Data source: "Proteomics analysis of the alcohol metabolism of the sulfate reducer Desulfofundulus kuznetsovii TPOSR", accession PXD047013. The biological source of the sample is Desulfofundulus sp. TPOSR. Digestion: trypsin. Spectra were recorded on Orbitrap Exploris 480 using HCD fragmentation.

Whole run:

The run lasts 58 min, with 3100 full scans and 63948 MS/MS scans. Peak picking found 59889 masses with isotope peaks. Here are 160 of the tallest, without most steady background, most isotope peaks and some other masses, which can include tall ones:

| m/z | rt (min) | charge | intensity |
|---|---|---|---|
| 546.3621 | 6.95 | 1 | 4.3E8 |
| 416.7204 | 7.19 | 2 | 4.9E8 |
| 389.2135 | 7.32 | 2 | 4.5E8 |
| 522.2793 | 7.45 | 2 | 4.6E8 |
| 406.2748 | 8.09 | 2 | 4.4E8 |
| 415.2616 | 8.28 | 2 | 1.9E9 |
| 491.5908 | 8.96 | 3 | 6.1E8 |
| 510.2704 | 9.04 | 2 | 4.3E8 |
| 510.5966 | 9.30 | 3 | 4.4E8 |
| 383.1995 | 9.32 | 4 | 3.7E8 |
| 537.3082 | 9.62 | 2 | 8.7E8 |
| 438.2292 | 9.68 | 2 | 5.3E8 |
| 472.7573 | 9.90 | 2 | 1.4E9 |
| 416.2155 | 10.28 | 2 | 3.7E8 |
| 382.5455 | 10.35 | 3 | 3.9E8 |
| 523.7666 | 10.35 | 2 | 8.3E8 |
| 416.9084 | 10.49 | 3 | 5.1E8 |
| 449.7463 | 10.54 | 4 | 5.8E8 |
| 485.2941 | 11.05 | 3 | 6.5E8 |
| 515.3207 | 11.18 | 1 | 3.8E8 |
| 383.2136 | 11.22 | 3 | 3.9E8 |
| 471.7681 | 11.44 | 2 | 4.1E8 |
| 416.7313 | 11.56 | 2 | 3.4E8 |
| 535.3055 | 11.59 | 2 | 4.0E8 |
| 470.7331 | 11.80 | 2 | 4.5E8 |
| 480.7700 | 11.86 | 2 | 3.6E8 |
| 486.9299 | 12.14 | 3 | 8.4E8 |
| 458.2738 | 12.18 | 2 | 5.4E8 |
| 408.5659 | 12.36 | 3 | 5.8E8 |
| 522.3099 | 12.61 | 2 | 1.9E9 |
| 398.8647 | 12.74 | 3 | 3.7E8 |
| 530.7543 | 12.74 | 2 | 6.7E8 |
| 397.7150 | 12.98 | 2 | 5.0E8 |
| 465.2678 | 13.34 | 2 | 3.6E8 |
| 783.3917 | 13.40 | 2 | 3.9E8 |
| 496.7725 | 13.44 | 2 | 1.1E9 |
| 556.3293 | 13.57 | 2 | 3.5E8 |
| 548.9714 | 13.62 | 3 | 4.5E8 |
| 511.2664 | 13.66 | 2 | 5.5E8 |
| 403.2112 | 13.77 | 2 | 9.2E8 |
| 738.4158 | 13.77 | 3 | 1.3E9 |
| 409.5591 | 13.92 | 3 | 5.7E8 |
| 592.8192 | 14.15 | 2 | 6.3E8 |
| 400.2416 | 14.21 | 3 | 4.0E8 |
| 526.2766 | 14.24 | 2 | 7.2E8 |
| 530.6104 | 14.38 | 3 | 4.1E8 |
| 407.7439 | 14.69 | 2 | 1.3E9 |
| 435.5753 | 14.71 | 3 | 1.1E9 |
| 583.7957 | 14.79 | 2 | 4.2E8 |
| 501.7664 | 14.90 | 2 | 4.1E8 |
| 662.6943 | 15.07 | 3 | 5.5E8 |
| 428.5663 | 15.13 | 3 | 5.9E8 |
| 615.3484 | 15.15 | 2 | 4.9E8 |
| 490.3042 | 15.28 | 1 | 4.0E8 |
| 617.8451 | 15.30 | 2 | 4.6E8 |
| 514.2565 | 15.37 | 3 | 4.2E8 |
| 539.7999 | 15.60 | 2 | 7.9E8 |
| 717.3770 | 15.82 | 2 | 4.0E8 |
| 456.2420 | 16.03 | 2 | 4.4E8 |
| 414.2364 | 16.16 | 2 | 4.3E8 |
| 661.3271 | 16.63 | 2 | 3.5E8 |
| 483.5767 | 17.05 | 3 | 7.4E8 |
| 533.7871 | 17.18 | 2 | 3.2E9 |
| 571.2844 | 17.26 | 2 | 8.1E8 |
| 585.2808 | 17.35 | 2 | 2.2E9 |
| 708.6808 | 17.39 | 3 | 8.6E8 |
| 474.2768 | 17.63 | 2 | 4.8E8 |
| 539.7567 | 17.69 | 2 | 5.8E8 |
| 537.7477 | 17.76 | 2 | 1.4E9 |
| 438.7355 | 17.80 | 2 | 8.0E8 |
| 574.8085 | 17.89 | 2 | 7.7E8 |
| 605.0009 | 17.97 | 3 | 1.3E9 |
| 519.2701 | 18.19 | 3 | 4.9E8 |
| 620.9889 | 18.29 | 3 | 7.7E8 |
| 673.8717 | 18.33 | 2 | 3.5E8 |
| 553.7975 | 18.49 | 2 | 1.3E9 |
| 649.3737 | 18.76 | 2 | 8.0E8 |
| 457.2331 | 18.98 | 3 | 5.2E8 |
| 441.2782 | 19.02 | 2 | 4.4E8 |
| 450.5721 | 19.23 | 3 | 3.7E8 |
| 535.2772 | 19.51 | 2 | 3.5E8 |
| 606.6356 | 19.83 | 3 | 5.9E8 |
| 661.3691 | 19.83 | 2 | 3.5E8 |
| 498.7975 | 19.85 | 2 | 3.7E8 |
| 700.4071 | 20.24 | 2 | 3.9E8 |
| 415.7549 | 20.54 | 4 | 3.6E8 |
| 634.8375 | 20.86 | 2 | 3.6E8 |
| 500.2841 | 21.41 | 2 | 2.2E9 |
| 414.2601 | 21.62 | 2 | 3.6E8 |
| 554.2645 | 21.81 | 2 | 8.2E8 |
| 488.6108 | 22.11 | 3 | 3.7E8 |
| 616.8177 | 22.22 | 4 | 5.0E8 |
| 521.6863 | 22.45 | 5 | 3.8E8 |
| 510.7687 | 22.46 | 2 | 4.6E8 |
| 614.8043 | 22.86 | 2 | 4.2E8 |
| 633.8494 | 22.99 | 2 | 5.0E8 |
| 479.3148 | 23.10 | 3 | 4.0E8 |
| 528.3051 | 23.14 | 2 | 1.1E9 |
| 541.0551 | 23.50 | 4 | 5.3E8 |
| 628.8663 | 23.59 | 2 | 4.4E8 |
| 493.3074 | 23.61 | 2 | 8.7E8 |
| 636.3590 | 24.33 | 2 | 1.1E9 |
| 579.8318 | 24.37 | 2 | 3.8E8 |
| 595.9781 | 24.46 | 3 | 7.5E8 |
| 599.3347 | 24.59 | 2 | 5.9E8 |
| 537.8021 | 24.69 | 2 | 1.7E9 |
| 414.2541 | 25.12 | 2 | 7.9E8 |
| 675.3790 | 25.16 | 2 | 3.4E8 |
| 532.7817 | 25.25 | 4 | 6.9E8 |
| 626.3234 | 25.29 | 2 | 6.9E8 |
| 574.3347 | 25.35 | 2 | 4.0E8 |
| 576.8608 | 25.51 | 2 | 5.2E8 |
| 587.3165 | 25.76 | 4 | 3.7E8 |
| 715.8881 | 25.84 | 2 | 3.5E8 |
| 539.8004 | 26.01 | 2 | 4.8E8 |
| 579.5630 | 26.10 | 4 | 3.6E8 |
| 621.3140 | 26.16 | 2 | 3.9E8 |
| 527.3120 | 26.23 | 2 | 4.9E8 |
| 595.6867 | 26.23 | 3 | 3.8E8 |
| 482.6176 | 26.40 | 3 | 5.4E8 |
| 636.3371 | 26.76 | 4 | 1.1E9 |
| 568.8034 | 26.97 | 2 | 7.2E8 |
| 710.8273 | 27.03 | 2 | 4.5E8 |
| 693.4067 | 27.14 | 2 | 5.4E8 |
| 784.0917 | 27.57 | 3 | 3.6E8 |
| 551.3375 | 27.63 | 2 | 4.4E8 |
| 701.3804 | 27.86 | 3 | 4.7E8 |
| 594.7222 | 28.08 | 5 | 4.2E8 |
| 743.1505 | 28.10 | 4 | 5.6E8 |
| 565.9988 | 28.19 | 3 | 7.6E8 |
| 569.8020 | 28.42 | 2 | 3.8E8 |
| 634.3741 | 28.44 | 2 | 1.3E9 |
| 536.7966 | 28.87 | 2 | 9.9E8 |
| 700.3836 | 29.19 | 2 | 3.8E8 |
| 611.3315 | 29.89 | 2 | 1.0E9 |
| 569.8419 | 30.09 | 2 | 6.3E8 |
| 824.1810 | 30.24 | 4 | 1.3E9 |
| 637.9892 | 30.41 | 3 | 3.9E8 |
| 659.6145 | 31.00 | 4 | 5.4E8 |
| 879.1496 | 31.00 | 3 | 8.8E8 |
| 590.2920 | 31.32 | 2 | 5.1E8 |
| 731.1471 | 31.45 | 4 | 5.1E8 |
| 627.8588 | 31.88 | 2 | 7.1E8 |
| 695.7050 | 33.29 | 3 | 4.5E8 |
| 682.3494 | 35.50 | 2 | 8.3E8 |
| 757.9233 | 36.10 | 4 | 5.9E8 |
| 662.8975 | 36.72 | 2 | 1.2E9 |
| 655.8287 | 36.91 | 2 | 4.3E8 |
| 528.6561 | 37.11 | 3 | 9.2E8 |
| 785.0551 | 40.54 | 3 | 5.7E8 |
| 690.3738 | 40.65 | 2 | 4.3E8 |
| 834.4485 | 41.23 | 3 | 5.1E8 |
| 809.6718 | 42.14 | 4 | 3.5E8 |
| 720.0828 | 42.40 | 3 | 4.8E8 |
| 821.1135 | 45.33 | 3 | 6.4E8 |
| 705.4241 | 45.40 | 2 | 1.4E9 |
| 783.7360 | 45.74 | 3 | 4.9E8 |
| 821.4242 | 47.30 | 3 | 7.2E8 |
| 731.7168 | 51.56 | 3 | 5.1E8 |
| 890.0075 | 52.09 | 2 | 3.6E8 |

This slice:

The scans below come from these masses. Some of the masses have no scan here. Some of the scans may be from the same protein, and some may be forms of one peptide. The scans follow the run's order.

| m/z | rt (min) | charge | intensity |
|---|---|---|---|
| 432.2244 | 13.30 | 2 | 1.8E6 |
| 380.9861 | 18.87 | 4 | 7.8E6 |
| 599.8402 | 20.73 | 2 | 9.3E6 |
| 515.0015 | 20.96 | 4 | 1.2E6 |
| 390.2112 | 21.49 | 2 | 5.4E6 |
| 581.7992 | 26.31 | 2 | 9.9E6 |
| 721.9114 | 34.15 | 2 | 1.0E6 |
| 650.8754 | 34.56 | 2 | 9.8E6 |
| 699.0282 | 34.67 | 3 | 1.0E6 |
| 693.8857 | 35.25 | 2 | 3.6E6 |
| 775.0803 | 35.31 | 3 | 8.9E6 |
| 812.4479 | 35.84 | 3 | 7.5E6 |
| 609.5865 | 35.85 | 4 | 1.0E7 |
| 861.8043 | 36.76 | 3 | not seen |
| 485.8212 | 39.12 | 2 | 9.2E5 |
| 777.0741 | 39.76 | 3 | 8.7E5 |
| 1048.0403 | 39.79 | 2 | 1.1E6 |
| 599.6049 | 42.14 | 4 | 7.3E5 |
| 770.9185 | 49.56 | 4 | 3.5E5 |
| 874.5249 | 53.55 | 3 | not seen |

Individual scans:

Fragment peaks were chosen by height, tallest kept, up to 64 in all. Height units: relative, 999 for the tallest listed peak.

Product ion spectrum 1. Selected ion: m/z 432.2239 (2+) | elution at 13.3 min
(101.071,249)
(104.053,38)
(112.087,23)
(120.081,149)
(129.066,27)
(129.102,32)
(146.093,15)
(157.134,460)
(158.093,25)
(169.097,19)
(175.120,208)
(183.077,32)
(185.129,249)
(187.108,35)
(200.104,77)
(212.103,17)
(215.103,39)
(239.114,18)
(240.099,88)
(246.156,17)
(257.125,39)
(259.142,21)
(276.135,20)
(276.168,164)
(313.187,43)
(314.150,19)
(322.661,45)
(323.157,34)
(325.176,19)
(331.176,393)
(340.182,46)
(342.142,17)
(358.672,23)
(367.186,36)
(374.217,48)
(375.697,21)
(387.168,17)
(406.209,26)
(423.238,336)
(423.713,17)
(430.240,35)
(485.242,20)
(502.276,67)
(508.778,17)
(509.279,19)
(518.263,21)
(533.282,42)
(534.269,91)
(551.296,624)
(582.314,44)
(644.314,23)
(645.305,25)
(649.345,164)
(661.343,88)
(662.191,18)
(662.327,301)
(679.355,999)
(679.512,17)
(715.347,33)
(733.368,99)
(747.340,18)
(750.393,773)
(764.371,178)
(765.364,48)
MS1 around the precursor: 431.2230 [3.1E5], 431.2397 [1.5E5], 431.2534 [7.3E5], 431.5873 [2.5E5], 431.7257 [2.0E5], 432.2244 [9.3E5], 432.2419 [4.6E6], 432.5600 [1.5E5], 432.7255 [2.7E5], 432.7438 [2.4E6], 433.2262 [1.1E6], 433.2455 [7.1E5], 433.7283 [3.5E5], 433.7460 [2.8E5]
Ions assigned:
101.071  imm. Q
112.087  imm. R-17
120.081  imm. F
158.093  y1-17
175.120  y1
187.108  a2
215.103  b2
246.156  y2
325.176  y5(2+)
374.217  y3
423.713  precursor-17(2+)
502.276  y4
649.345  y5
747.340  y6-17
764.371  y6
Best match: VDFQQAR
ID confidence: 0.90
Protein: 4-hydroxy-tetrahydrodipicolinate synthase (dapA, A0A1M6B6J5, Desulfofundulus thermosubterraneus)

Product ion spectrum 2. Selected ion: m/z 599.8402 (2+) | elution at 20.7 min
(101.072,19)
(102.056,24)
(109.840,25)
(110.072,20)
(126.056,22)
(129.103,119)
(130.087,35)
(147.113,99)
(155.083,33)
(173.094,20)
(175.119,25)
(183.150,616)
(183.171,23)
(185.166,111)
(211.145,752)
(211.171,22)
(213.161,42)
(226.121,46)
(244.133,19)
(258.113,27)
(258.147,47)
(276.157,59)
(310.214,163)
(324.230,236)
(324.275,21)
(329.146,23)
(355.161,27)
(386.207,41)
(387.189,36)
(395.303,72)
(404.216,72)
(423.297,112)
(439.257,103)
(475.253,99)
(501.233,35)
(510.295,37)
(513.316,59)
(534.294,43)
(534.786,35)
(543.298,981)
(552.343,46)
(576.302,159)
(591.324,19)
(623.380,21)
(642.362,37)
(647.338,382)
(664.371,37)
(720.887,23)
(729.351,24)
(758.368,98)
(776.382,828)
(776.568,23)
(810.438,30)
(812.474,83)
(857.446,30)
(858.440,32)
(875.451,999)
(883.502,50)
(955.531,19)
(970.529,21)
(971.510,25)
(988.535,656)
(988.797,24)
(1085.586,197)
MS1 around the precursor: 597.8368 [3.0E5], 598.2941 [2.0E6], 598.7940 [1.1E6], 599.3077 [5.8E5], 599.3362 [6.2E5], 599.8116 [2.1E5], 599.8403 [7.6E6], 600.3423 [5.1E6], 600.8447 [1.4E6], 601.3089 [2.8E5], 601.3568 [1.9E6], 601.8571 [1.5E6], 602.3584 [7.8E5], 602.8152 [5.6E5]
Ions assigned:
101.072  imm. Q
102.056  imm. E
129.103  y1-18
130.087  y1-17
147.113  y1
155.083  internal AT-18
173.094  internal AT
183.150  a2
185.166  internal LV-28
211.145  b2
213.161  internal LV
258.147  y2-18
276.157  y2
310.214  internal PLV
324.230  b3
329.146  internal AQE
386.207  y3-18
387.189  y3-17
395.303  a4
404.216  y3
423.297  b4
439.257  internal PLVE
475.253  y4
510.295  internal PLVEA
534.294  y10-18(2+)
534.786  y10-17(2+)
543.298  y10(2+)
552.343  b5
576.302  y5
591.324  precursor-17(2+)
623.380  b6
647.338  y6
758.368  y7-18
776.382  y7
857.446  y8-18
875.451  y8
970.529  y9-18
971.510  y9-17
988.535  y9
1085.586  y10
Best match: LPLVEATAQEK
ID confidence: 0.99
Protein: 4-hydroxy-tetrahydrodipicolinate synthase (dapA, A0A1M6B6J5, Desulfofundulus thermosubterraneus)

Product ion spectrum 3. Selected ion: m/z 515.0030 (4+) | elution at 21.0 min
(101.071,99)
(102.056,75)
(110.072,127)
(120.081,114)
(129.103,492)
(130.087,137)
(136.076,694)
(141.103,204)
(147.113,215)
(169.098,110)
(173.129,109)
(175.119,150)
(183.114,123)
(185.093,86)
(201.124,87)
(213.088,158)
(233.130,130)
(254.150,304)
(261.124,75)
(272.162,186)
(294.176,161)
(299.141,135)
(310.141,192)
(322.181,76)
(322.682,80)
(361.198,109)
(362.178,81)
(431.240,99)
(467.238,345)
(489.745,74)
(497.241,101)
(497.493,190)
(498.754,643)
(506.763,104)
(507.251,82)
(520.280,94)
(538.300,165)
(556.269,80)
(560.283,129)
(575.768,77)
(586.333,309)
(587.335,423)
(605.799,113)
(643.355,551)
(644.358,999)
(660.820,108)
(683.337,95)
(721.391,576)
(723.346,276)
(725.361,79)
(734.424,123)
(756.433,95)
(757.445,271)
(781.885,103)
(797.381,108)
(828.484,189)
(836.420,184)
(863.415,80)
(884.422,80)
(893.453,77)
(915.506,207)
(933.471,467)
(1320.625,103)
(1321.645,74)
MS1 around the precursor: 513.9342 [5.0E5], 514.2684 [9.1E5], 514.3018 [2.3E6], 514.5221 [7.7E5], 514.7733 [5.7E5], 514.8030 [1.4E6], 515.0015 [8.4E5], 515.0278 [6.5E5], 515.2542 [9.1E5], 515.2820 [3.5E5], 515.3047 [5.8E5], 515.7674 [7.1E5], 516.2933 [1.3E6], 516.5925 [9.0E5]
Ions assigned:
101.071  imm. Q
102.056  imm. E
110.072  imm. H
120.081  imm. F
129.103  y1-18
130.087  y1-17
136.076  imm. Y
141.103  a2
147.113  y1
169.098  b2
362.178  y5(2+)
431.240  y3
497.241  y16(4+)
497.493  y16(4+) M+1
560.283  y4
660.820  y11(2+)
723.346  y5
781.885  y13(2+)
863.415  y14(2+)
893.453  y7
1320.625  y11
Best match: APYYNKPSQDGLYEHFK
ID confidence: 0.99
Protein: 4-hydroxy-tetrahydrodipicolinate synthase (dapA, A0A1M6B6J5, Desulfofundulus thermosubterraneus)

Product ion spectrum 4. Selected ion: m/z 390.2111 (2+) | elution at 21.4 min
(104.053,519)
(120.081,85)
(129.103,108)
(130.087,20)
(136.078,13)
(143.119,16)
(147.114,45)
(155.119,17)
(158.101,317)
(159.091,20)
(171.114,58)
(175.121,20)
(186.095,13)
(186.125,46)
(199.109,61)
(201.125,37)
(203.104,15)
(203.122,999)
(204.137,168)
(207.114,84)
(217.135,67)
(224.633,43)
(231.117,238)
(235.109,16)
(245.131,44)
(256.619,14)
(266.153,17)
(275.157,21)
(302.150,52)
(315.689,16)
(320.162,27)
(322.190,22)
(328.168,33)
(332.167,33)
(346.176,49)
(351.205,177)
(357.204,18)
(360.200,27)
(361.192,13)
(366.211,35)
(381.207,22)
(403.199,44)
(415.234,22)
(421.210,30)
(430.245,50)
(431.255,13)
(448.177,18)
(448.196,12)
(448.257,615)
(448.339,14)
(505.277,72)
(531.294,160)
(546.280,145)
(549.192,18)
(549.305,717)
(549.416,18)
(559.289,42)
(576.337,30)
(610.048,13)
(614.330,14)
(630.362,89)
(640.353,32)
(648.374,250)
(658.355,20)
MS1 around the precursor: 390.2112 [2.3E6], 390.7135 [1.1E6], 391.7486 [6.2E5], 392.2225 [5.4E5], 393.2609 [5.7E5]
Ions assigned:
104.053  imm. M
120.081  imm. F
129.103  y1-18
130.087  y1-17
147.114  y1
171.114  internal TP-28
186.125  y2-18
199.109  internal TP
201.125  internal VT
203.122  a2
204.137  y2
217.135  internal PF-28
224.633  y4(2+)
231.117  b2
245.131  internal PF
266.153  y5-18(2+)
275.157  y5(2+)
302.150  internal PFG
315.689  y6-18(2+)
328.168  internal TPF-18
332.167  b3
346.176  internal TPF
351.205  y3
381.207  precursor-18(2+)
403.199  internal TPFG
430.245  y4-18
448.257  y4
531.294  y5-18
549.305  y5
630.362  y6-18
648.374  y6
Best match: MVTPFGK
ID confidence: 0.99
Protein: 4-hydroxy-tetrahydrodipicolinate synthase (dapA, A0A1M6B6J5, Desulfofundulus thermosubterraneus)

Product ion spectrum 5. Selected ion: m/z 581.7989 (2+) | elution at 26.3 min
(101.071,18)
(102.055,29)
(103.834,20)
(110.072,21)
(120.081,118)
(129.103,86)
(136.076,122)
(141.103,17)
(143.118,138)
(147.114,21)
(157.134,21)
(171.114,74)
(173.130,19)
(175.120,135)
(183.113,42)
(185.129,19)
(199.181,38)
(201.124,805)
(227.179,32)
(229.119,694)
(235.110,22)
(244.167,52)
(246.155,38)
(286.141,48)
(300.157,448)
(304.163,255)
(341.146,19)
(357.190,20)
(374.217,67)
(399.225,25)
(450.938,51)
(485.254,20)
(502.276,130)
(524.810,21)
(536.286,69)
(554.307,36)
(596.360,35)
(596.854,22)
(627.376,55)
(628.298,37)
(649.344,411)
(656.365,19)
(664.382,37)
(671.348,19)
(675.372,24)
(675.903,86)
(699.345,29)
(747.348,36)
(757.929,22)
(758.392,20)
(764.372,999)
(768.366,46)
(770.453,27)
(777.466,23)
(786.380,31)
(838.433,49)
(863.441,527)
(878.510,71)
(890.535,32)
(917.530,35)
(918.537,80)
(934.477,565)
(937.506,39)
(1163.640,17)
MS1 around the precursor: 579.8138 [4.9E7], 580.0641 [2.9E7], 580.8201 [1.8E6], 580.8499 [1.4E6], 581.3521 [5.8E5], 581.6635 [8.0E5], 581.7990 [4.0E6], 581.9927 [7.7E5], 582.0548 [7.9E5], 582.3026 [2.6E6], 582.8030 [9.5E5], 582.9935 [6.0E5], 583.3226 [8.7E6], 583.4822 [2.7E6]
Relative to scan 1, the neutral mass is about 299.15 Da heavier. Shared peaks include scan 1's y1, y2, y3, y4, y5 and y6.
Ions assigned:
101.071  imm. Q
120.081  imm. F
143.118  internal AV-28
157.134  internal LA-28
171.114  internal AV
175.120  y1
185.129  internal LA
201.124  a2
229.119  b2
246.155  y2
286.141  internal AVD
300.157  b3
357.190  y3-17
374.217  y3
399.225  b4
485.254  y4-17
502.276  y4
649.344  y5
747.348  y6-17
764.372  y6
863.441  y7
934.477  y8
Best match: DLAVDFQQAR
ID confidence: 0.99
Protein: 4-hydroxy-tetrahydrodipicolinate synthase (dapA, A0A1M6B6J5, Desulfofundulus thermosubterraneus)

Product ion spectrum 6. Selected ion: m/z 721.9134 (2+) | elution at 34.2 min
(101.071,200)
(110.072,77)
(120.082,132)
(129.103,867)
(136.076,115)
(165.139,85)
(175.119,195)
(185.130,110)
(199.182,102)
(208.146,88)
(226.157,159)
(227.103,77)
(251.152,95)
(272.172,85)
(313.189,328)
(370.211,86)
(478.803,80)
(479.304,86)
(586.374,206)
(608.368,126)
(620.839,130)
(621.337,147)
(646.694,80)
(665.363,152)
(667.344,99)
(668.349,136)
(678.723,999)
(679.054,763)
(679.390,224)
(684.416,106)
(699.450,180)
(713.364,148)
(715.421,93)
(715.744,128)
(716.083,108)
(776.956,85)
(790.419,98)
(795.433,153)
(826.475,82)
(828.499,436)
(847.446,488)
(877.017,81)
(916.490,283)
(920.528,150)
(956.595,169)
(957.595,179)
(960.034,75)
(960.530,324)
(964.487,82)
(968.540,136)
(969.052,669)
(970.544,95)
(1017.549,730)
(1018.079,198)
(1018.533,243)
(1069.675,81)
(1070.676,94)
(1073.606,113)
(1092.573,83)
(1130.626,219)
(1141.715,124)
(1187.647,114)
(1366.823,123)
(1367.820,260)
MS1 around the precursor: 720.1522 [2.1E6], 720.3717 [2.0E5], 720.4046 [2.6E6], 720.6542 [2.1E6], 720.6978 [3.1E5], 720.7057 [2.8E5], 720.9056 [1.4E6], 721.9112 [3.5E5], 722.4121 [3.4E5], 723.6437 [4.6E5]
Ions assigned:
101.071  imm. Q
136.076  imm. Y
175.119  y1
272.172  y2
370.211  b4
790.419  y7
847.446  y8
960.530  y9
1073.606  y10
1187.647  y11
Best match: AALNLLGYQVGAPR
ID confidence: 0.90
Protein: 4-hydroxy-tetrahydrodipicolinate synthase (dapA, A0A1M6B6J5, Desulfofundulus thermosubterraneus)

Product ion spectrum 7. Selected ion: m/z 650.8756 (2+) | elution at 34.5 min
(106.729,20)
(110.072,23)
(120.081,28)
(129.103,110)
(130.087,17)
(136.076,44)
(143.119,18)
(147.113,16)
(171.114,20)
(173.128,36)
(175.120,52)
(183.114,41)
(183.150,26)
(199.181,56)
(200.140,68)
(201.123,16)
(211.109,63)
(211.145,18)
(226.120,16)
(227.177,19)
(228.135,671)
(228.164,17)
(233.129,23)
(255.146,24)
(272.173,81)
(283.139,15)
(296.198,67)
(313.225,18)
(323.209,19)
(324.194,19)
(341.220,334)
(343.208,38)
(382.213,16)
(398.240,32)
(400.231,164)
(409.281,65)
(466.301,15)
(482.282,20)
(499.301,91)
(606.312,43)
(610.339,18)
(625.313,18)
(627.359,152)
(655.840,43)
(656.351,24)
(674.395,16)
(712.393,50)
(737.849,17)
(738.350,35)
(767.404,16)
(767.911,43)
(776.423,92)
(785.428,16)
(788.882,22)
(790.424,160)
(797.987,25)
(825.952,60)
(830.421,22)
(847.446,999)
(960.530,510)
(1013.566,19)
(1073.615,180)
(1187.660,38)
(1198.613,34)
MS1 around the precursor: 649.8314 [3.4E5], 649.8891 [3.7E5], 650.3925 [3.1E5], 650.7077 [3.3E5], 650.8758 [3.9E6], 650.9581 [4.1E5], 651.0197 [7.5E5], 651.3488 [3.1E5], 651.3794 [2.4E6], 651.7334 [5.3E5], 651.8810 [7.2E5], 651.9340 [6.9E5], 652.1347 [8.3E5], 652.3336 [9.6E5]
Relative to scan 6, the neutral mass is about 142.08 Da lighter. Shared peaks include that scan's y1, y2, y7, y8, y9, y10 and y11. Moved by the same mass: scan 6's b4 to 228.135 (b2 here).
Ions assigned:
136.076  imm. Y
143.119  internal LG-28
171.114  internal LG
175.120  y1
199.181  internal LL-28
200.140  a2
211.109  b2-17
226.120  internal GAP
227.177  internal LL
228.135  b2
255.146  y2-17
272.173  y2
313.225  a3
323.209  b3-18
324.194  b3-17
341.220  b3
343.208  y3
398.240  internal NLLG
400.231  y4
499.301  y5
610.339  y6-17
627.359  y6
674.395  b6
785.428  b7-17
790.424  y7
830.421  y8-17
847.446  y8
960.530  y9
1073.615  y10
1187.660  y11
Best match: LNLLGYQVGAPR
ID confidence: 0.99
Protein: 4-hydroxy-tetrahydrodipicolinate synthase (dapA, A0A1M6B6J5, Desulfofundulus thermosubterraneus)

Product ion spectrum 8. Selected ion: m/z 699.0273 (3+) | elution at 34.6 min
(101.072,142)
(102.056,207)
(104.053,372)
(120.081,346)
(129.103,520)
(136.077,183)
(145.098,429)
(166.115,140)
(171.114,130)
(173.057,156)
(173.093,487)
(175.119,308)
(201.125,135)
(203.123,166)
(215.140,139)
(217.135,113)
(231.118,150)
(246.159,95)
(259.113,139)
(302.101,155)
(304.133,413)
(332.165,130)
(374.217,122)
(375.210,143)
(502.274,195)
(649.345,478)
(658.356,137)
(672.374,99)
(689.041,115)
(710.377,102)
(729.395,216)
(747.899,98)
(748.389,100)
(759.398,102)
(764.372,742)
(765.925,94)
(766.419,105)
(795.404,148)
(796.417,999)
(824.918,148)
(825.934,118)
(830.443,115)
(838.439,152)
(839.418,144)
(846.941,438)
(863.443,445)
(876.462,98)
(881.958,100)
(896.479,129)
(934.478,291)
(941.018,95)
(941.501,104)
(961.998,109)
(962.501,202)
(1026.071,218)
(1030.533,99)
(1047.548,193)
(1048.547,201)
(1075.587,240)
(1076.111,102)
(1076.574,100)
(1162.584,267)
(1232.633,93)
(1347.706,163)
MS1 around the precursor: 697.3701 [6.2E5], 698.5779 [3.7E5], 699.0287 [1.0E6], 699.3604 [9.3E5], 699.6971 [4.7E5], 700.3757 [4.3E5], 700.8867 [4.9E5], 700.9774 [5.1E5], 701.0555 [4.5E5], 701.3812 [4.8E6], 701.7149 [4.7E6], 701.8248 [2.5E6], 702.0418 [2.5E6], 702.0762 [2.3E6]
Relative to scan 5, this peptide measures about 932.48 Da heavier. Recurring here: scan 5's y1, y2, y3, y4, y5, y6, y7 and y8. Shifted by that mass: scan 5's b3 to 1232.633 (b12 here).
Ions assigned:
101.072  imm. Q
104.053  imm. M
120.081  imm. F
145.098  a2
171.114  internal AV
173.093  b2
175.119  y1
201.125  internal VT
203.123  internal MV-28
231.118  internal MV
246.159  y2
304.133  b3
332.165  internal MVT
374.217  y3
502.274  y4
649.345  y5
658.356  internal PFGKDL
747.899  y13(2+)
764.372  y6
796.417  y14(2+)
846.941  y15(2+)
863.443  y7
896.479  y16(2+)
934.478  y8
961.998  y17(2+)
962.501  y17(2+) M+1
1030.533  y9-17
1162.584  y10
1232.633  b12
1347.706  y12
Best match: TAMVTPFGKDLAVDFQQAR
ID confidence: 0.99
Protein: 4-hydroxy-tetrahydrodipicolinate synthase (dapA, A0A1M6B6J5, Desulfofundulus thermosubterraneus)

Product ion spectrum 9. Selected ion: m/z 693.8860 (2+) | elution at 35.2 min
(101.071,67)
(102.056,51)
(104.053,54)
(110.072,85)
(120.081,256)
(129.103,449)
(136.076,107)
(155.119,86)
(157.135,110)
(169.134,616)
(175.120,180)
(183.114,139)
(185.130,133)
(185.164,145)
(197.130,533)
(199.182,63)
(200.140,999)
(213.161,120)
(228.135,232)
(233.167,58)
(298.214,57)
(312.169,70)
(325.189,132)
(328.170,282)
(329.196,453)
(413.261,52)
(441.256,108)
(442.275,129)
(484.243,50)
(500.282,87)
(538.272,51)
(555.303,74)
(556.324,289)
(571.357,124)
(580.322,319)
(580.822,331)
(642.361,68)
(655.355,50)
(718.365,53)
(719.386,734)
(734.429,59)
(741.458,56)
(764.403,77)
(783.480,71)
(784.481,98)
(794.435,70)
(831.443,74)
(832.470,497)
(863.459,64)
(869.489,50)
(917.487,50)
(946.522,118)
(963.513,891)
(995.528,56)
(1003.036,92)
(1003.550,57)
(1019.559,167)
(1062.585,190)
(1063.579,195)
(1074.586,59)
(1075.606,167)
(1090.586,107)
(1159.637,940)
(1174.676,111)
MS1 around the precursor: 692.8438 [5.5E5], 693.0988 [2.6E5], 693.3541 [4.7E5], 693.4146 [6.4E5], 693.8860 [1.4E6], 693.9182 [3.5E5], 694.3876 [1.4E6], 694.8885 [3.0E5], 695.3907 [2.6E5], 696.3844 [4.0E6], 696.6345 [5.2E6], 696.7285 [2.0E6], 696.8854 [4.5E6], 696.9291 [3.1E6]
Ions assigned:
104.053  imm. M
136.076  imm. Y
169.134  internal PV-28
175.120  y1
197.130  internal PV
200.140  a2
228.135  b2
312.169  y3-17
325.189  b3
328.170  internal PVM
329.196  y3
441.256  internal LPVM
442.275  y4
538.272  b5-17
555.303  b5
556.324  y5
580.322  y10(2+)
580.822  y10(2+) M+1
718.365  internal PVMLYN
719.386  y6
831.443  b7
832.470  y7
963.513  y8
1062.585  y9
1063.579  y9 M+1
1159.637  y10
Best match: NLPVMLYNIPGR
ID confidence: 0.99
Protein: 4-hydroxy-tetrahydrodipicolinate synthase (dapA, A0A1M6B6J5, Desulfofundulus thermosubterraneus)

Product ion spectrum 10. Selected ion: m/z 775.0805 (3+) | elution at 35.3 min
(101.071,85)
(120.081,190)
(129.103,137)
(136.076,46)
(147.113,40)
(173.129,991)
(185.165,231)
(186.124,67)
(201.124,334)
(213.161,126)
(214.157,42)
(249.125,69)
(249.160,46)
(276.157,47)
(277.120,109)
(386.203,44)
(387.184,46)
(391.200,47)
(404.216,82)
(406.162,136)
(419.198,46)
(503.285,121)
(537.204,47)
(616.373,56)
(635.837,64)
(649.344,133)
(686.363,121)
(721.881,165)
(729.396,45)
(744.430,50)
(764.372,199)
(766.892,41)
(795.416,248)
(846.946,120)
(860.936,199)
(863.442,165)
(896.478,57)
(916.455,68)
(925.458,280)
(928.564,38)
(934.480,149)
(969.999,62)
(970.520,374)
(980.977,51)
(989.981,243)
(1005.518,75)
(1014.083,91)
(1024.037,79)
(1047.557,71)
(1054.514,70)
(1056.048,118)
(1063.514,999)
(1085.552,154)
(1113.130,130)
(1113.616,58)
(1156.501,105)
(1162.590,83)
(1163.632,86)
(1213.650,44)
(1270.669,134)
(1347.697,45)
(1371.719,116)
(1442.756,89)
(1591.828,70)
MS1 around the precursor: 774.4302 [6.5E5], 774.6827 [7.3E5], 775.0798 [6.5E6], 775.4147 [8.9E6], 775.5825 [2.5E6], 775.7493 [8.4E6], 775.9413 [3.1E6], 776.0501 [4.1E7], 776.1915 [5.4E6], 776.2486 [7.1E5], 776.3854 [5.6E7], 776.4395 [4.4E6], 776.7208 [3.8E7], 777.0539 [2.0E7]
Against scan 8, the neutral mass is about 228.16 Da heavier. Shared peaks include that scan's y5, y6, y7, y8, y10, y12, y15(2+) and y16(2+).
Ions assigned:
101.071  imm. Q
120.081  imm. F
185.165  a2
213.161  b2
419.198  internal TAM[+15.9949]V
649.344  y5
764.372  y6
846.946  y15(2+)
863.442  y7
896.478  y16(2+)
934.480  y8
969.999  y17(2+)
1005.518  y18(2+)
1024.037  y19-64(2+)
1047.557  y9
1056.048  y19(2+)
1162.590  y10
1347.697  y12
1591.828  y14
Best match: VLTAM[+15.9949]VTPFGKDLAVDFQQAR
ID confidence: 0.99
Protein: 4-hydroxy-tetrahydrodipicolinate synthase (dapA, A0A1M6B6J5, Desulfofundulus thermosubterraneus)

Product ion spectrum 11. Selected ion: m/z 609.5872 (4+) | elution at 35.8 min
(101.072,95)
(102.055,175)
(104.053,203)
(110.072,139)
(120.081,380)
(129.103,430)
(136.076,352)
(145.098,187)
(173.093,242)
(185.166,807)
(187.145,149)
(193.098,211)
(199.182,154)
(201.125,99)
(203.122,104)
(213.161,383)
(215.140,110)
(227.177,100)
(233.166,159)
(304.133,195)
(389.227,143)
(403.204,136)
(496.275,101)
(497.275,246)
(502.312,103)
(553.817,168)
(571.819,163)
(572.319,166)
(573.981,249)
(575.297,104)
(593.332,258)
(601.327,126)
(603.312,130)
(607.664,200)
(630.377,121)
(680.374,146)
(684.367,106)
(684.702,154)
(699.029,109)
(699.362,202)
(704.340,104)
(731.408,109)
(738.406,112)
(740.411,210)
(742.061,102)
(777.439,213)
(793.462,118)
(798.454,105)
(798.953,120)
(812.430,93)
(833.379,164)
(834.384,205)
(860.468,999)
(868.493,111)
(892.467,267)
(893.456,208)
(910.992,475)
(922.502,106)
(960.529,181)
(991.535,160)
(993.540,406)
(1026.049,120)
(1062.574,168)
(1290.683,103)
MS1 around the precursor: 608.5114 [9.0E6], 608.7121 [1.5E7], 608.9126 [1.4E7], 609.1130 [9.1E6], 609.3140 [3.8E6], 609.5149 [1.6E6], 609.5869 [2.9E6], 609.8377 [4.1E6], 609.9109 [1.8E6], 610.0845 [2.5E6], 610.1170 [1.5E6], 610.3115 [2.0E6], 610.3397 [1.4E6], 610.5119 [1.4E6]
Ions assigned:
101.072  imm. Q
104.053  imm. M
120.081  imm. F
129.103  y1-18
145.098  internal TA-28
173.093  internal TA
185.166  a2
187.145  internal LT-28
201.125  internal VT
213.161  b2
215.140  internal LT
304.133  internal TAM
389.227  y6(2+)
403.204  internal TAMV
496.275  y8(2+)
502.312  y4
573.981  y15(3+)
607.664  y16(3+)
630.377  y5
684.367  y18(3+)
684.702  y18(3+) M+1
738.406  y13(2+)
777.439  y6
860.468  y15(2+)
892.467  y7
910.992  y16(2+)
960.529  b9
991.535  y8
1026.049  y18(2+)
1062.574  y9
1290.683  y11
Best match: VLTAMVTPFGKDLAVDFQQARK
ID confidence: 0.99
Protein: 4-hydroxy-tetrahydrodipicolinate synthase (dapA, A0A1M6B6J5, Desulfofundulus thermosubterraneus)

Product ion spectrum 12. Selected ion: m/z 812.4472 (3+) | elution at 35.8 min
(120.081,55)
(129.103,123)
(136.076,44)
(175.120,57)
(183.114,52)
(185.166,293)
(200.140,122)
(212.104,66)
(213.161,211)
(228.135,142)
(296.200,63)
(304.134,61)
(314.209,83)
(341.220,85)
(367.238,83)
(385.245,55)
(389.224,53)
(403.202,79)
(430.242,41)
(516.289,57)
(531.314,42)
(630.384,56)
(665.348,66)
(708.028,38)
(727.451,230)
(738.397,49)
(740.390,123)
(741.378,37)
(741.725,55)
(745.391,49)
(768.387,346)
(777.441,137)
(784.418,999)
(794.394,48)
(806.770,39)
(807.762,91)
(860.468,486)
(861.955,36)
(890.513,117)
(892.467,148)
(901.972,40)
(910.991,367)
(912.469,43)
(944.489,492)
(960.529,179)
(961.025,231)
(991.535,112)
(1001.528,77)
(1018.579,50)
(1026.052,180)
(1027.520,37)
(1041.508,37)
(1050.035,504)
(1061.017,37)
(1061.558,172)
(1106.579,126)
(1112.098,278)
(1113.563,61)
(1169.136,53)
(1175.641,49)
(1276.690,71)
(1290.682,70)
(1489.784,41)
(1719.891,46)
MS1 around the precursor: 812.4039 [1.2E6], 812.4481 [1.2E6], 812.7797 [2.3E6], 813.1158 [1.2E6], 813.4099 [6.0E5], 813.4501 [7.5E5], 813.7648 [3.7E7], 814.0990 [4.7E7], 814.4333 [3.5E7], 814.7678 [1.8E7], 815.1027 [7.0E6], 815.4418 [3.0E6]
Same neutral mass as scan 11, in a different charge state and at about the same time. The peaks in common include that scan's y6(2+), y7, y8, y11, y13(2+), y15(2+), y16(2+) and y18(2+).
Ions assigned:
120.081  imm. F
129.103  y1-18
185.166  a2
213.161  b2
296.200  b3-18
304.134  internal TAM
314.209  b3
367.238  b4-18
385.245  b4
389.224  y6(2+)
403.202  internal TAMV
516.289  b5
738.397  y13(2+)
741.725  y20(3+)
777.441  y6
806.770  precursor-17(3+)
860.468  y15(2+)
892.467  y7
901.972  y16-18(2+)
910.991  y16(2+)
960.529  b9
991.535  y8
1026.052  y18(2+)
1061.558  y19(2+)
1112.098  y20(2+)
1175.641  y10
1290.682  y11
Best match: VLTAMVTPFGKDLAVDFQQARK
ID confidence: 0.99
Protein: 4-hydroxy-tetrahydrodipicolinate synthase (dapA, A0A1M6B6J5, Desulfofundulus thermosubterraneus)

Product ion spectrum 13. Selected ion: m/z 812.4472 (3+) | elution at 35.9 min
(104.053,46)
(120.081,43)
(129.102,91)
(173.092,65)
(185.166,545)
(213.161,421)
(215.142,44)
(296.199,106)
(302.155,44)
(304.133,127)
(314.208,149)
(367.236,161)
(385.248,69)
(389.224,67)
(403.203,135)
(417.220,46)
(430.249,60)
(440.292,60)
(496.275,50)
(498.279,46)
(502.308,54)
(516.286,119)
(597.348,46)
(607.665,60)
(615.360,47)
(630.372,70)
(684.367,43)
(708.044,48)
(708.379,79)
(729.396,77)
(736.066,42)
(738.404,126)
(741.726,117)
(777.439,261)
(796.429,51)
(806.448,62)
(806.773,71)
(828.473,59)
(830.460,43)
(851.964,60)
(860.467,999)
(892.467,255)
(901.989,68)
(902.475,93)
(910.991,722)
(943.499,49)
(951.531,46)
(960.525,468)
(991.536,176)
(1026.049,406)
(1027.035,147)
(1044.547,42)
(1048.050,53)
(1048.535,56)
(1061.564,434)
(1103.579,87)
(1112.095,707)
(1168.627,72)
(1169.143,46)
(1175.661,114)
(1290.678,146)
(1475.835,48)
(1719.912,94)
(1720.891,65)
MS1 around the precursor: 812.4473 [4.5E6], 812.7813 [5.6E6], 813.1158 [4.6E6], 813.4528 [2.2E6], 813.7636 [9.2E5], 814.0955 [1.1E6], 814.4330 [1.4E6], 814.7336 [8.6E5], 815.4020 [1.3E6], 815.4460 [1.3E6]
The same precursor as scan 12 and at about the same time. The peaks in common include scan 12's y11, y13(2+), y15(2+), y16(2+), y18(2+), y19(2+), y20(2+) and y20(3+).
Ions assigned:
104.053  imm. M
120.081  imm. F
129.102  y1-18
173.092  internal TA
185.166  a2
213.161  b2
215.142  internal LT
296.199  b3-18
302.155  internal AMV
304.133  internal TAM
314.208  b3
367.236  b4-18
385.248  b4
389.224  y6(2+)
403.203  internal TAMV
417.220  internal LTAM
430.249  internal PFGK
496.275  y8(2+)
498.279  b5-18
502.308  y4
516.286  b5
597.348  b6-18
615.360  b6
630.372  y5
708.044  y19(3+)
708.379  y19(3+) M+1
729.396  y13-18(2+)
738.404  y13(2+)
741.726  y20(3+)
777.439  y6
806.448  precursor-18(3+)
806.773  precursor-17(3+)
851.964  y15-17(2+)
860.467  y15(2+)
892.467  y7
901.989  y16-18(2+)
902.475  y16-17(2+)
910.991  y16(2+)
951.531  y17-18(2+)
960.525  b9
991.536  y8
1026.049  y18(2+)
1044.547  y9-18
1061.564  y19(2+)
1103.579  y20-17(2+)
1112.095  y20(2+)
1168.627  y21(2+)
1175.661  y10
1290.678  y11
1719.912  y15
Best match: VLTAMVTPFGKDLAVDFQQARK
ID confidence: 0.99
Protein: 4-hydroxy-tetrahydrodipicolinate synthase (dapA, A0A1M6B6J5, Desulfofundulus thermosubterraneus)

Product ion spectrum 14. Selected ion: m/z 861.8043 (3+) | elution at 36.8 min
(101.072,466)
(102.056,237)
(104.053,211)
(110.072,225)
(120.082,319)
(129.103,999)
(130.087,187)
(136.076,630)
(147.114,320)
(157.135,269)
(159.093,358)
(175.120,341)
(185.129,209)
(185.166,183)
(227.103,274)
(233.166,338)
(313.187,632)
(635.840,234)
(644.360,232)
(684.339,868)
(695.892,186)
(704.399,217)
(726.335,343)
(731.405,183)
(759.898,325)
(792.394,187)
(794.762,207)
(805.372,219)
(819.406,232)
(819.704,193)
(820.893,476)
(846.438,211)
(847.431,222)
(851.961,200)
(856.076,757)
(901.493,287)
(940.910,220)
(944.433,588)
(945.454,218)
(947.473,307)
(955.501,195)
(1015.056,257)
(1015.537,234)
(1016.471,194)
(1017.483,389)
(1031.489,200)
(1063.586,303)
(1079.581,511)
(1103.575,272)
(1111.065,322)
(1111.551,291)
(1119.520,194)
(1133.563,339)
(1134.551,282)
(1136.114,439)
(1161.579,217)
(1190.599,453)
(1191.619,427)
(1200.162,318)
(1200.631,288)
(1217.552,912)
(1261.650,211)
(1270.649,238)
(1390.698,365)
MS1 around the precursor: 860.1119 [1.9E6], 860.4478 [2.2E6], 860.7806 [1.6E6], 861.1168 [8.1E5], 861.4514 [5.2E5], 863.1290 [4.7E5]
Ions assigned:
101.072  imm. Q
102.056  imm. E
157.135  a2
175.120  y1
185.129  b2
313.187  b3
731.405  y6
759.898  y14(2+)
846.438  y7
851.961  y16(2+)
901.493  y17(2+)
1015.056  y19(2+)
1079.581  y20(2+)
1103.575  y10
1136.114  y21(2+)
1190.599  y11
1191.619  y22-17(2+)
1200.162  y22(2+)
1261.650  y12
1390.698  y13
Best match: LAQIENIVAIKEASGSLDQVSELR
ID confidence: 0.90
Protein: 4-hydroxy-tetrahydrodipicolinate synthase (dapA, A0A1M6B6J5, Desulfofundulus thermosubterraneus)

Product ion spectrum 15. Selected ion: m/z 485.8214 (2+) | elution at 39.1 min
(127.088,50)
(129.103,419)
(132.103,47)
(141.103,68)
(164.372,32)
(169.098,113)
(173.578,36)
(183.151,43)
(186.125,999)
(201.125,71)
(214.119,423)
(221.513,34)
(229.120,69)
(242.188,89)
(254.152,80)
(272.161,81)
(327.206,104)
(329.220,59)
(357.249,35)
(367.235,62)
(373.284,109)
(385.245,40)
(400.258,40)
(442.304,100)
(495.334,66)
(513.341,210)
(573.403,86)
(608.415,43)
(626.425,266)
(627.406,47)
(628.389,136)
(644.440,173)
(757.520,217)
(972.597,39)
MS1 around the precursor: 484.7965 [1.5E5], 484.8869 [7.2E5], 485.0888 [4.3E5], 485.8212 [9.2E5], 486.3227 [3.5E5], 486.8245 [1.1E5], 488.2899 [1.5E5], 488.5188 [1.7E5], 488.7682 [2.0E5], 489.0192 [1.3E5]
Ions assigned:
132.103  y1
186.125  a2
201.125  internal SL
214.119  b2
242.188  internal LK
254.152  internal LAS-18
272.161  internal LAS
327.206  b3
329.220  internal SLK
373.284  y3
385.245  internal LASL
400.258  internal ASLK
442.304  internal SLKL
573.403  y5
626.425  y6-18
627.406  y6-17
644.440  y6
757.520  y7
Best match: NVLASLKLI
ID confidence: 0.99
Protein: 4-hydroxy-tetrahydrodipicolinate synthase (dapA, A0A1M6B6J5, Desulfofundulus thermosubterraneus)

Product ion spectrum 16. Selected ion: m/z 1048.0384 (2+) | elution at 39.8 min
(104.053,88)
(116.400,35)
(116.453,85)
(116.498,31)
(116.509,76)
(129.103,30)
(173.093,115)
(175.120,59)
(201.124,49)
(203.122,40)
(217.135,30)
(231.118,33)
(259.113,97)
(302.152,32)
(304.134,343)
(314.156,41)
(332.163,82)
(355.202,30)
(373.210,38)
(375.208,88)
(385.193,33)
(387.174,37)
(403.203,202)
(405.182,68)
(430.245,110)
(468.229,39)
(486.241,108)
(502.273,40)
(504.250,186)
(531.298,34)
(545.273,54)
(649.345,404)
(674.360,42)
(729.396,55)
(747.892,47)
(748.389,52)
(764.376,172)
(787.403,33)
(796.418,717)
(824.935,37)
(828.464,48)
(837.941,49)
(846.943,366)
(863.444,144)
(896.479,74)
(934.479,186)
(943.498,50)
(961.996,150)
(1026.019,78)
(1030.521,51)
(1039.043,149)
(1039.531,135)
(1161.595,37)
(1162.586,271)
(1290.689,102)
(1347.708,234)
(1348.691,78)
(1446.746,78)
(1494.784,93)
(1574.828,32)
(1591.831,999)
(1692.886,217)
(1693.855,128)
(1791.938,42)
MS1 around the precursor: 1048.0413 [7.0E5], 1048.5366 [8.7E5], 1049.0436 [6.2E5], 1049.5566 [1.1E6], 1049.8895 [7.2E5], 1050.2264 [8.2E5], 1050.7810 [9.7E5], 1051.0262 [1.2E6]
The same neutral mass as scan 8, in a different charge state, but 5 min later. Recurring here: that scan's y8, y10, y12, y13(2+), y14(2+), y15(2+), y16(2+) and y17(2+).
Ions assigned:
104.053  imm. M
173.093  b2
175.120  y1
201.124  internal VT
203.122  internal MV-28
231.118  internal MV
302.152  internal AMV
304.134  b3
314.156  internal MVT-18
332.163  internal MVT
375.208  a4
385.193  b4-18
403.203  b4
430.245  internal PFGK
486.241  b5-18
502.273  y4
504.250  b5
545.273  internal PFGKD
649.345  y5
674.360  y12(2+)
747.892  y13(2+)
748.389  y13(2+) M+1
764.376  y6
796.418  y14(2+)
837.941  y15-18(2+)
846.943  y15(2+)
863.444  y7
896.479  y16(2+)
934.479  y8
961.996  y17(2+)
1030.521  b10-18
1039.043  precursor-18(2+)
1039.531  precursor-17(2+)
1161.595  b11
1162.586  y10
1290.689  y11
1347.708  y12
1446.746  b14
1494.784  y13
1591.831  y14
1692.886  y15
1791.938  y16
Best match: TAMVTPFGKDLAVDFQQAR
ID confidence: 0.99
Protein: 4-hydroxy-tetrahydrodipicolinate synthase (dapA, A0A1M6B6J5, Desulfofundulus thermosubterraneus)

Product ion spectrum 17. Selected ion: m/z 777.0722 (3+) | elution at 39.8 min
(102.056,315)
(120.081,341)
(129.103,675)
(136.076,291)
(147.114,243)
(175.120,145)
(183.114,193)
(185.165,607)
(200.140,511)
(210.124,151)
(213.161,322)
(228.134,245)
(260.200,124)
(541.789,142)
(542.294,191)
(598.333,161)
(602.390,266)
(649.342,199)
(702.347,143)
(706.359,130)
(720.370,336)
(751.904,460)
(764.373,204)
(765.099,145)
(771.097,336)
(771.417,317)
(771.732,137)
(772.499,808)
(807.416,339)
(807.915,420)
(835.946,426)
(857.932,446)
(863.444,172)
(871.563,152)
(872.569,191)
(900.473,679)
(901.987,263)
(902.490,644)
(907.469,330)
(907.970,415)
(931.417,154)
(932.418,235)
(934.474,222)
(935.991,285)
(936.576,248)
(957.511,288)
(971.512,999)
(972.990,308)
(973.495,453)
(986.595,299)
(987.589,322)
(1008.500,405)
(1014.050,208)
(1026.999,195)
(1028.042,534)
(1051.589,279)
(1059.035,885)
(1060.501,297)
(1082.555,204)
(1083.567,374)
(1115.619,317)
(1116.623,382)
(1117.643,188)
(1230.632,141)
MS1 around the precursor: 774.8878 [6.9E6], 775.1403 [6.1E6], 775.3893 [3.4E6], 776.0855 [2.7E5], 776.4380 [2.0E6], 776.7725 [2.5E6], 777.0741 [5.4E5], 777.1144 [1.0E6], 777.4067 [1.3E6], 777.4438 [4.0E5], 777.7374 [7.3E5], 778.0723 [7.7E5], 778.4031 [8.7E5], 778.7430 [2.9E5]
Compared with scan 10, this peptide measures about 5.98 Da heavier. Shared peaks include that scan's b2, y5, y6, y7 and y8. Moved by the same mass, divided by the ion's charge: that scan's y17(2+) to 972.990, y18(2+) to 1008.500, y19(2+) to 1059.035.
Ions assigned:
120.081  imm. F
175.120  y1
185.165  a2
213.161  b2
649.342  y5
706.359  y19(3+)
764.373  y6
807.416  y14(2+)
807.915  y14(2+) M+1
857.932  y15(2+)
863.444  y7
907.469  y16(2+)
907.970  y16(2+) M+1
934.474  y8
972.990  y17(2+)
973.495  y17(2+) M+1
1008.500  y18(2+)
1059.035  y19(2+)
Best match: VLTAMVTPFGKDLAVDFQQAR + a sodium ion in place of a proton (+21.982 Da) (site open)
ID confidence: 0.90
Protein: 4-hydroxy-tetrahydrodipicolinate synthase (dapA, A0A1M6B6J5, Desulfofundulus thermosubterraneus)

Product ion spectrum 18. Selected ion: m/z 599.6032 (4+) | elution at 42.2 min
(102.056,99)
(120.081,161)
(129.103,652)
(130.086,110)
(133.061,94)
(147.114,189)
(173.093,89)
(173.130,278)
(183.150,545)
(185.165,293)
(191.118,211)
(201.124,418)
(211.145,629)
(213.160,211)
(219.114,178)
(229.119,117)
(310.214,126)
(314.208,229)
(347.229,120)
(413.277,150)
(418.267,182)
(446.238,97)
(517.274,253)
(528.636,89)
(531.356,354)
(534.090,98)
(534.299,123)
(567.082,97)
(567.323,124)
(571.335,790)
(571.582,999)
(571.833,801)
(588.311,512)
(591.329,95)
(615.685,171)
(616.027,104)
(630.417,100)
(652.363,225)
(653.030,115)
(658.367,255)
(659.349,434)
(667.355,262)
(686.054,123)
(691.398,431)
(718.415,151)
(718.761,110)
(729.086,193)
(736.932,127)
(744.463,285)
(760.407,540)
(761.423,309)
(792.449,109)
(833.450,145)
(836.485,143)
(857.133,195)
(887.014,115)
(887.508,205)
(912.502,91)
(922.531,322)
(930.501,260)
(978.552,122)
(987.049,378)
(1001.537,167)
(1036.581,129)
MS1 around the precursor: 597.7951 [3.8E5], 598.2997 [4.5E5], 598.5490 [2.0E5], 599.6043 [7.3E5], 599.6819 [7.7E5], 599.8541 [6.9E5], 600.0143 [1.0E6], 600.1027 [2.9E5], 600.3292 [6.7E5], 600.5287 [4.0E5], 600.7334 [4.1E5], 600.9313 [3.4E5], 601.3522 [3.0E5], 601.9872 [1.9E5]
Ions assigned:
102.056  imm. E
129.103  y1-18
130.086  y1-17
147.114  y1
183.150  a2
201.124  y4-17(2+)
211.145  b2
310.214  internal PLV
347.229  y3
418.267  y4
531.356  y5
630.417  y6
658.367  y18(3+)
691.398  y19(3+)
729.086  y20(3+)
736.932  y13(2+)
744.463  y7
761.423  y21(3+)
792.449  y14-17(2+)
836.485  y15(2+)
887.014  y16(2+)
887.508  y16(2+) M+1
922.531  y17(2+)
978.552  y18-17(2+)
987.049  y18(2+)
1036.581  y19(2+)
Best match: LPLVEATAQEKETIKNVLASLK
ID confidence: 0.99
Protein: 4-hydroxy-tetrahydrodipicolinate synthase (dapA, A0A1M6B6J5, Desulfofundulus thermosubterraneus)

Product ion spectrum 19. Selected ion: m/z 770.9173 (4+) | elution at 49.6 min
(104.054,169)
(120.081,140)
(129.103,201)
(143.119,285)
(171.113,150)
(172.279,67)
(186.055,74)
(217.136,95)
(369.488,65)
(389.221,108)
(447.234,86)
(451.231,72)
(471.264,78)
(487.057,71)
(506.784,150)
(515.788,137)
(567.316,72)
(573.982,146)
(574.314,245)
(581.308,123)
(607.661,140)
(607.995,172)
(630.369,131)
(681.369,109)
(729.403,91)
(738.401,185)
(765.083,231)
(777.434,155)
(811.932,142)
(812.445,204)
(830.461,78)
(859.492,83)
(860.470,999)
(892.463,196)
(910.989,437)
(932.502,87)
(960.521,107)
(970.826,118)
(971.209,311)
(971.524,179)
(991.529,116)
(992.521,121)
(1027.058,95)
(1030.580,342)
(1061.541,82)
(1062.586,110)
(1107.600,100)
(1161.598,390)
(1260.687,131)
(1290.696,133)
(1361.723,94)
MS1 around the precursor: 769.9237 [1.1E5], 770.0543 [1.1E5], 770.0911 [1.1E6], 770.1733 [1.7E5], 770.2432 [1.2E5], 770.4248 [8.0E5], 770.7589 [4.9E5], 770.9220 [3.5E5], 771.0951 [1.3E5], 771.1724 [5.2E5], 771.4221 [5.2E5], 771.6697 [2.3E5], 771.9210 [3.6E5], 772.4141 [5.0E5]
Compared with scan 12, the neutral mass is about 645.32 Da heavier. Shared peaks include that scan's y6(2+), y7, y8, y11, y13(2+), y15(2+), y16(2+) and y19(2+). Moved by the same mass: that scan's b4 to 1030.580 (b10 here), b5 to 1161.598 (b11 here).
Ions assigned:
104.054  imm. M
120.081  imm. F
129.103  y1-18
143.119  a2
171.113  b2
389.221  y6(2+)
471.264  b9-18(2+)
506.784  b10-18(2+)
515.788  b10(2+)
573.982  y15(3+)
574.314  y15(3+) M+1
581.308  b11(2+)
607.661  y16(3+)
607.995  y16(3+) M+1
630.369  y5
681.369  b13(2+)
729.403  y13-18(2+)
738.401  y13(2+)
777.434  y6
811.932  y14(2+)
812.445  y22(3+)
860.470  y15(2+)
892.463  y7
910.989  y16(2+)
932.502  y25(3+)
960.521  y17(2+)
991.529  y8
1030.580  b10
1061.541  y19(2+)
1062.586  y9
1161.598  b11
1260.687  b12
1290.696  y11
1361.723  b13
Best match: AVDFGRVLTAMVTPFGKDLAVDFQQARK
ID confidence: 0.99
Protein: 4-hydroxy-tetrahydrodipicolinate synthase (dapA, A0A1M6B6J5, Desulfofundulus thermosubterraneus)

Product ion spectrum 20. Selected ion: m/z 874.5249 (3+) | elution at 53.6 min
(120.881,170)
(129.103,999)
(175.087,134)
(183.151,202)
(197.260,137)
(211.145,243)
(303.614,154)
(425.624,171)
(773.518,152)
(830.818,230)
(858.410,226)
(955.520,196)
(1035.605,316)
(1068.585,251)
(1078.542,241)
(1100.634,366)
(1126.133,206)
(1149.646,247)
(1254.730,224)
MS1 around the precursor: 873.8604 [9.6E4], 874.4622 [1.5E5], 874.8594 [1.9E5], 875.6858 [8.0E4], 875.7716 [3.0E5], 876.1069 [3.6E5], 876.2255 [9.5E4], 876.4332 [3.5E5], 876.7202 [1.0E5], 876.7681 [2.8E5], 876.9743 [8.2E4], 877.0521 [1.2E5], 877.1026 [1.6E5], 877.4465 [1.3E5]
Against scan 18, the neutral mass is about 226.17 Da heavier. Shared peaks include scan 18's b2. Moved by the same mass, divided by the ion's charge: that scan's y17(2+) to 1035.605 (y19(2+) here), y19(2+) to 1149.646 (y21(2+) here).
Ions assigned:
183.151  a2
211.145  b2
1035.605  y19(2+)
1068.585  b20(2+)
1149.646  y21(2+)
1254.730  y23(2+)
Best match: LPLVEATAQEKETIKNVLASLKLI
ID confidence: 0.60
Protein: 4-hydroxy-tetrahydrodipicolinate synthase (dapA, A0A1M6B6J5, Desulfofundulus thermosubterraneus), if the peptide is right

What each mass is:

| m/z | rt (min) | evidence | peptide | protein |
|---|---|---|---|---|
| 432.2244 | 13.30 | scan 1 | VDFQQAR | dapA |
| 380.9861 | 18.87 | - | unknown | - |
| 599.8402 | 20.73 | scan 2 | LPLVEATAQEK | dapA |
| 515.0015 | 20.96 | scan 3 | APYYNKPSQDGLYEHFK | dapA |
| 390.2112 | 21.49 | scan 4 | MVTPFGK | dapA |
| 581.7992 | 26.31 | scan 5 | DLAVDFQQAR | dapA |
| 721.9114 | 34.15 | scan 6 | AALNLLGYQVGAPR | dapA |
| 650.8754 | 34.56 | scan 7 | LNLLGYQVGAPR | dapA |
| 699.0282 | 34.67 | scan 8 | TAMVTPFGKDLAVDFQQAR | dapA |
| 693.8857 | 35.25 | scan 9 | NLPVMLYNIPGR | dapA |
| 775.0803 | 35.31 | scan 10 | VLTAM[+15.9949]VTPFGKDLAVDFQQAR | dapA |
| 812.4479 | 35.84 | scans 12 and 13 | VLTAMVTPFGKDLAVDFQQARK | dapA |
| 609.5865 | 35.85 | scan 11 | VLTAMVTPFGKDLAVDFQQARK | dapA |
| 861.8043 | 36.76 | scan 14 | LAQIENIVAIKEASGSLDQVSELR | dapA |
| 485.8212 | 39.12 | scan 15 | NVLASLKLI | dapA |
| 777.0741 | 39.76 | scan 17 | VLTAMVTPFGKDLAVDFQQAR with a sodium ion in place of a proton (+21.982 Da); the site is not settled | dapA |
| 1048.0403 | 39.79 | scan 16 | TAMVTPFGKDLAVDFQQAR | dapA |
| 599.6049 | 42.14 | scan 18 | LPLVEATAQEKETIKNVLASLK | dapA |
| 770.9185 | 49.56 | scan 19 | AVDFGRVLTAMVTPFGKDLAVDFQQARK | dapA |
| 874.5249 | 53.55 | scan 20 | LPLVEATAQEKETIKNVLASLKLI (uncertain) | dapA, if the peptide is right |

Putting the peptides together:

- Scans 1, 2, 3, 4, 5, 6, 7, 8, 9, 10, 11, 12, 13, 14, 15, 16, 17, 18 and 19: 15 peptides of 4-hydroxy-tetrahydrodipicolinate synthase (dapA, A0A1M6B6J5, Desulfofundulus thermosubterraneus). These scans cover residues 2-29, 107-123, 130-141, 154-177 and 257-294 of its 294 residues. Scan 20 may belong here too.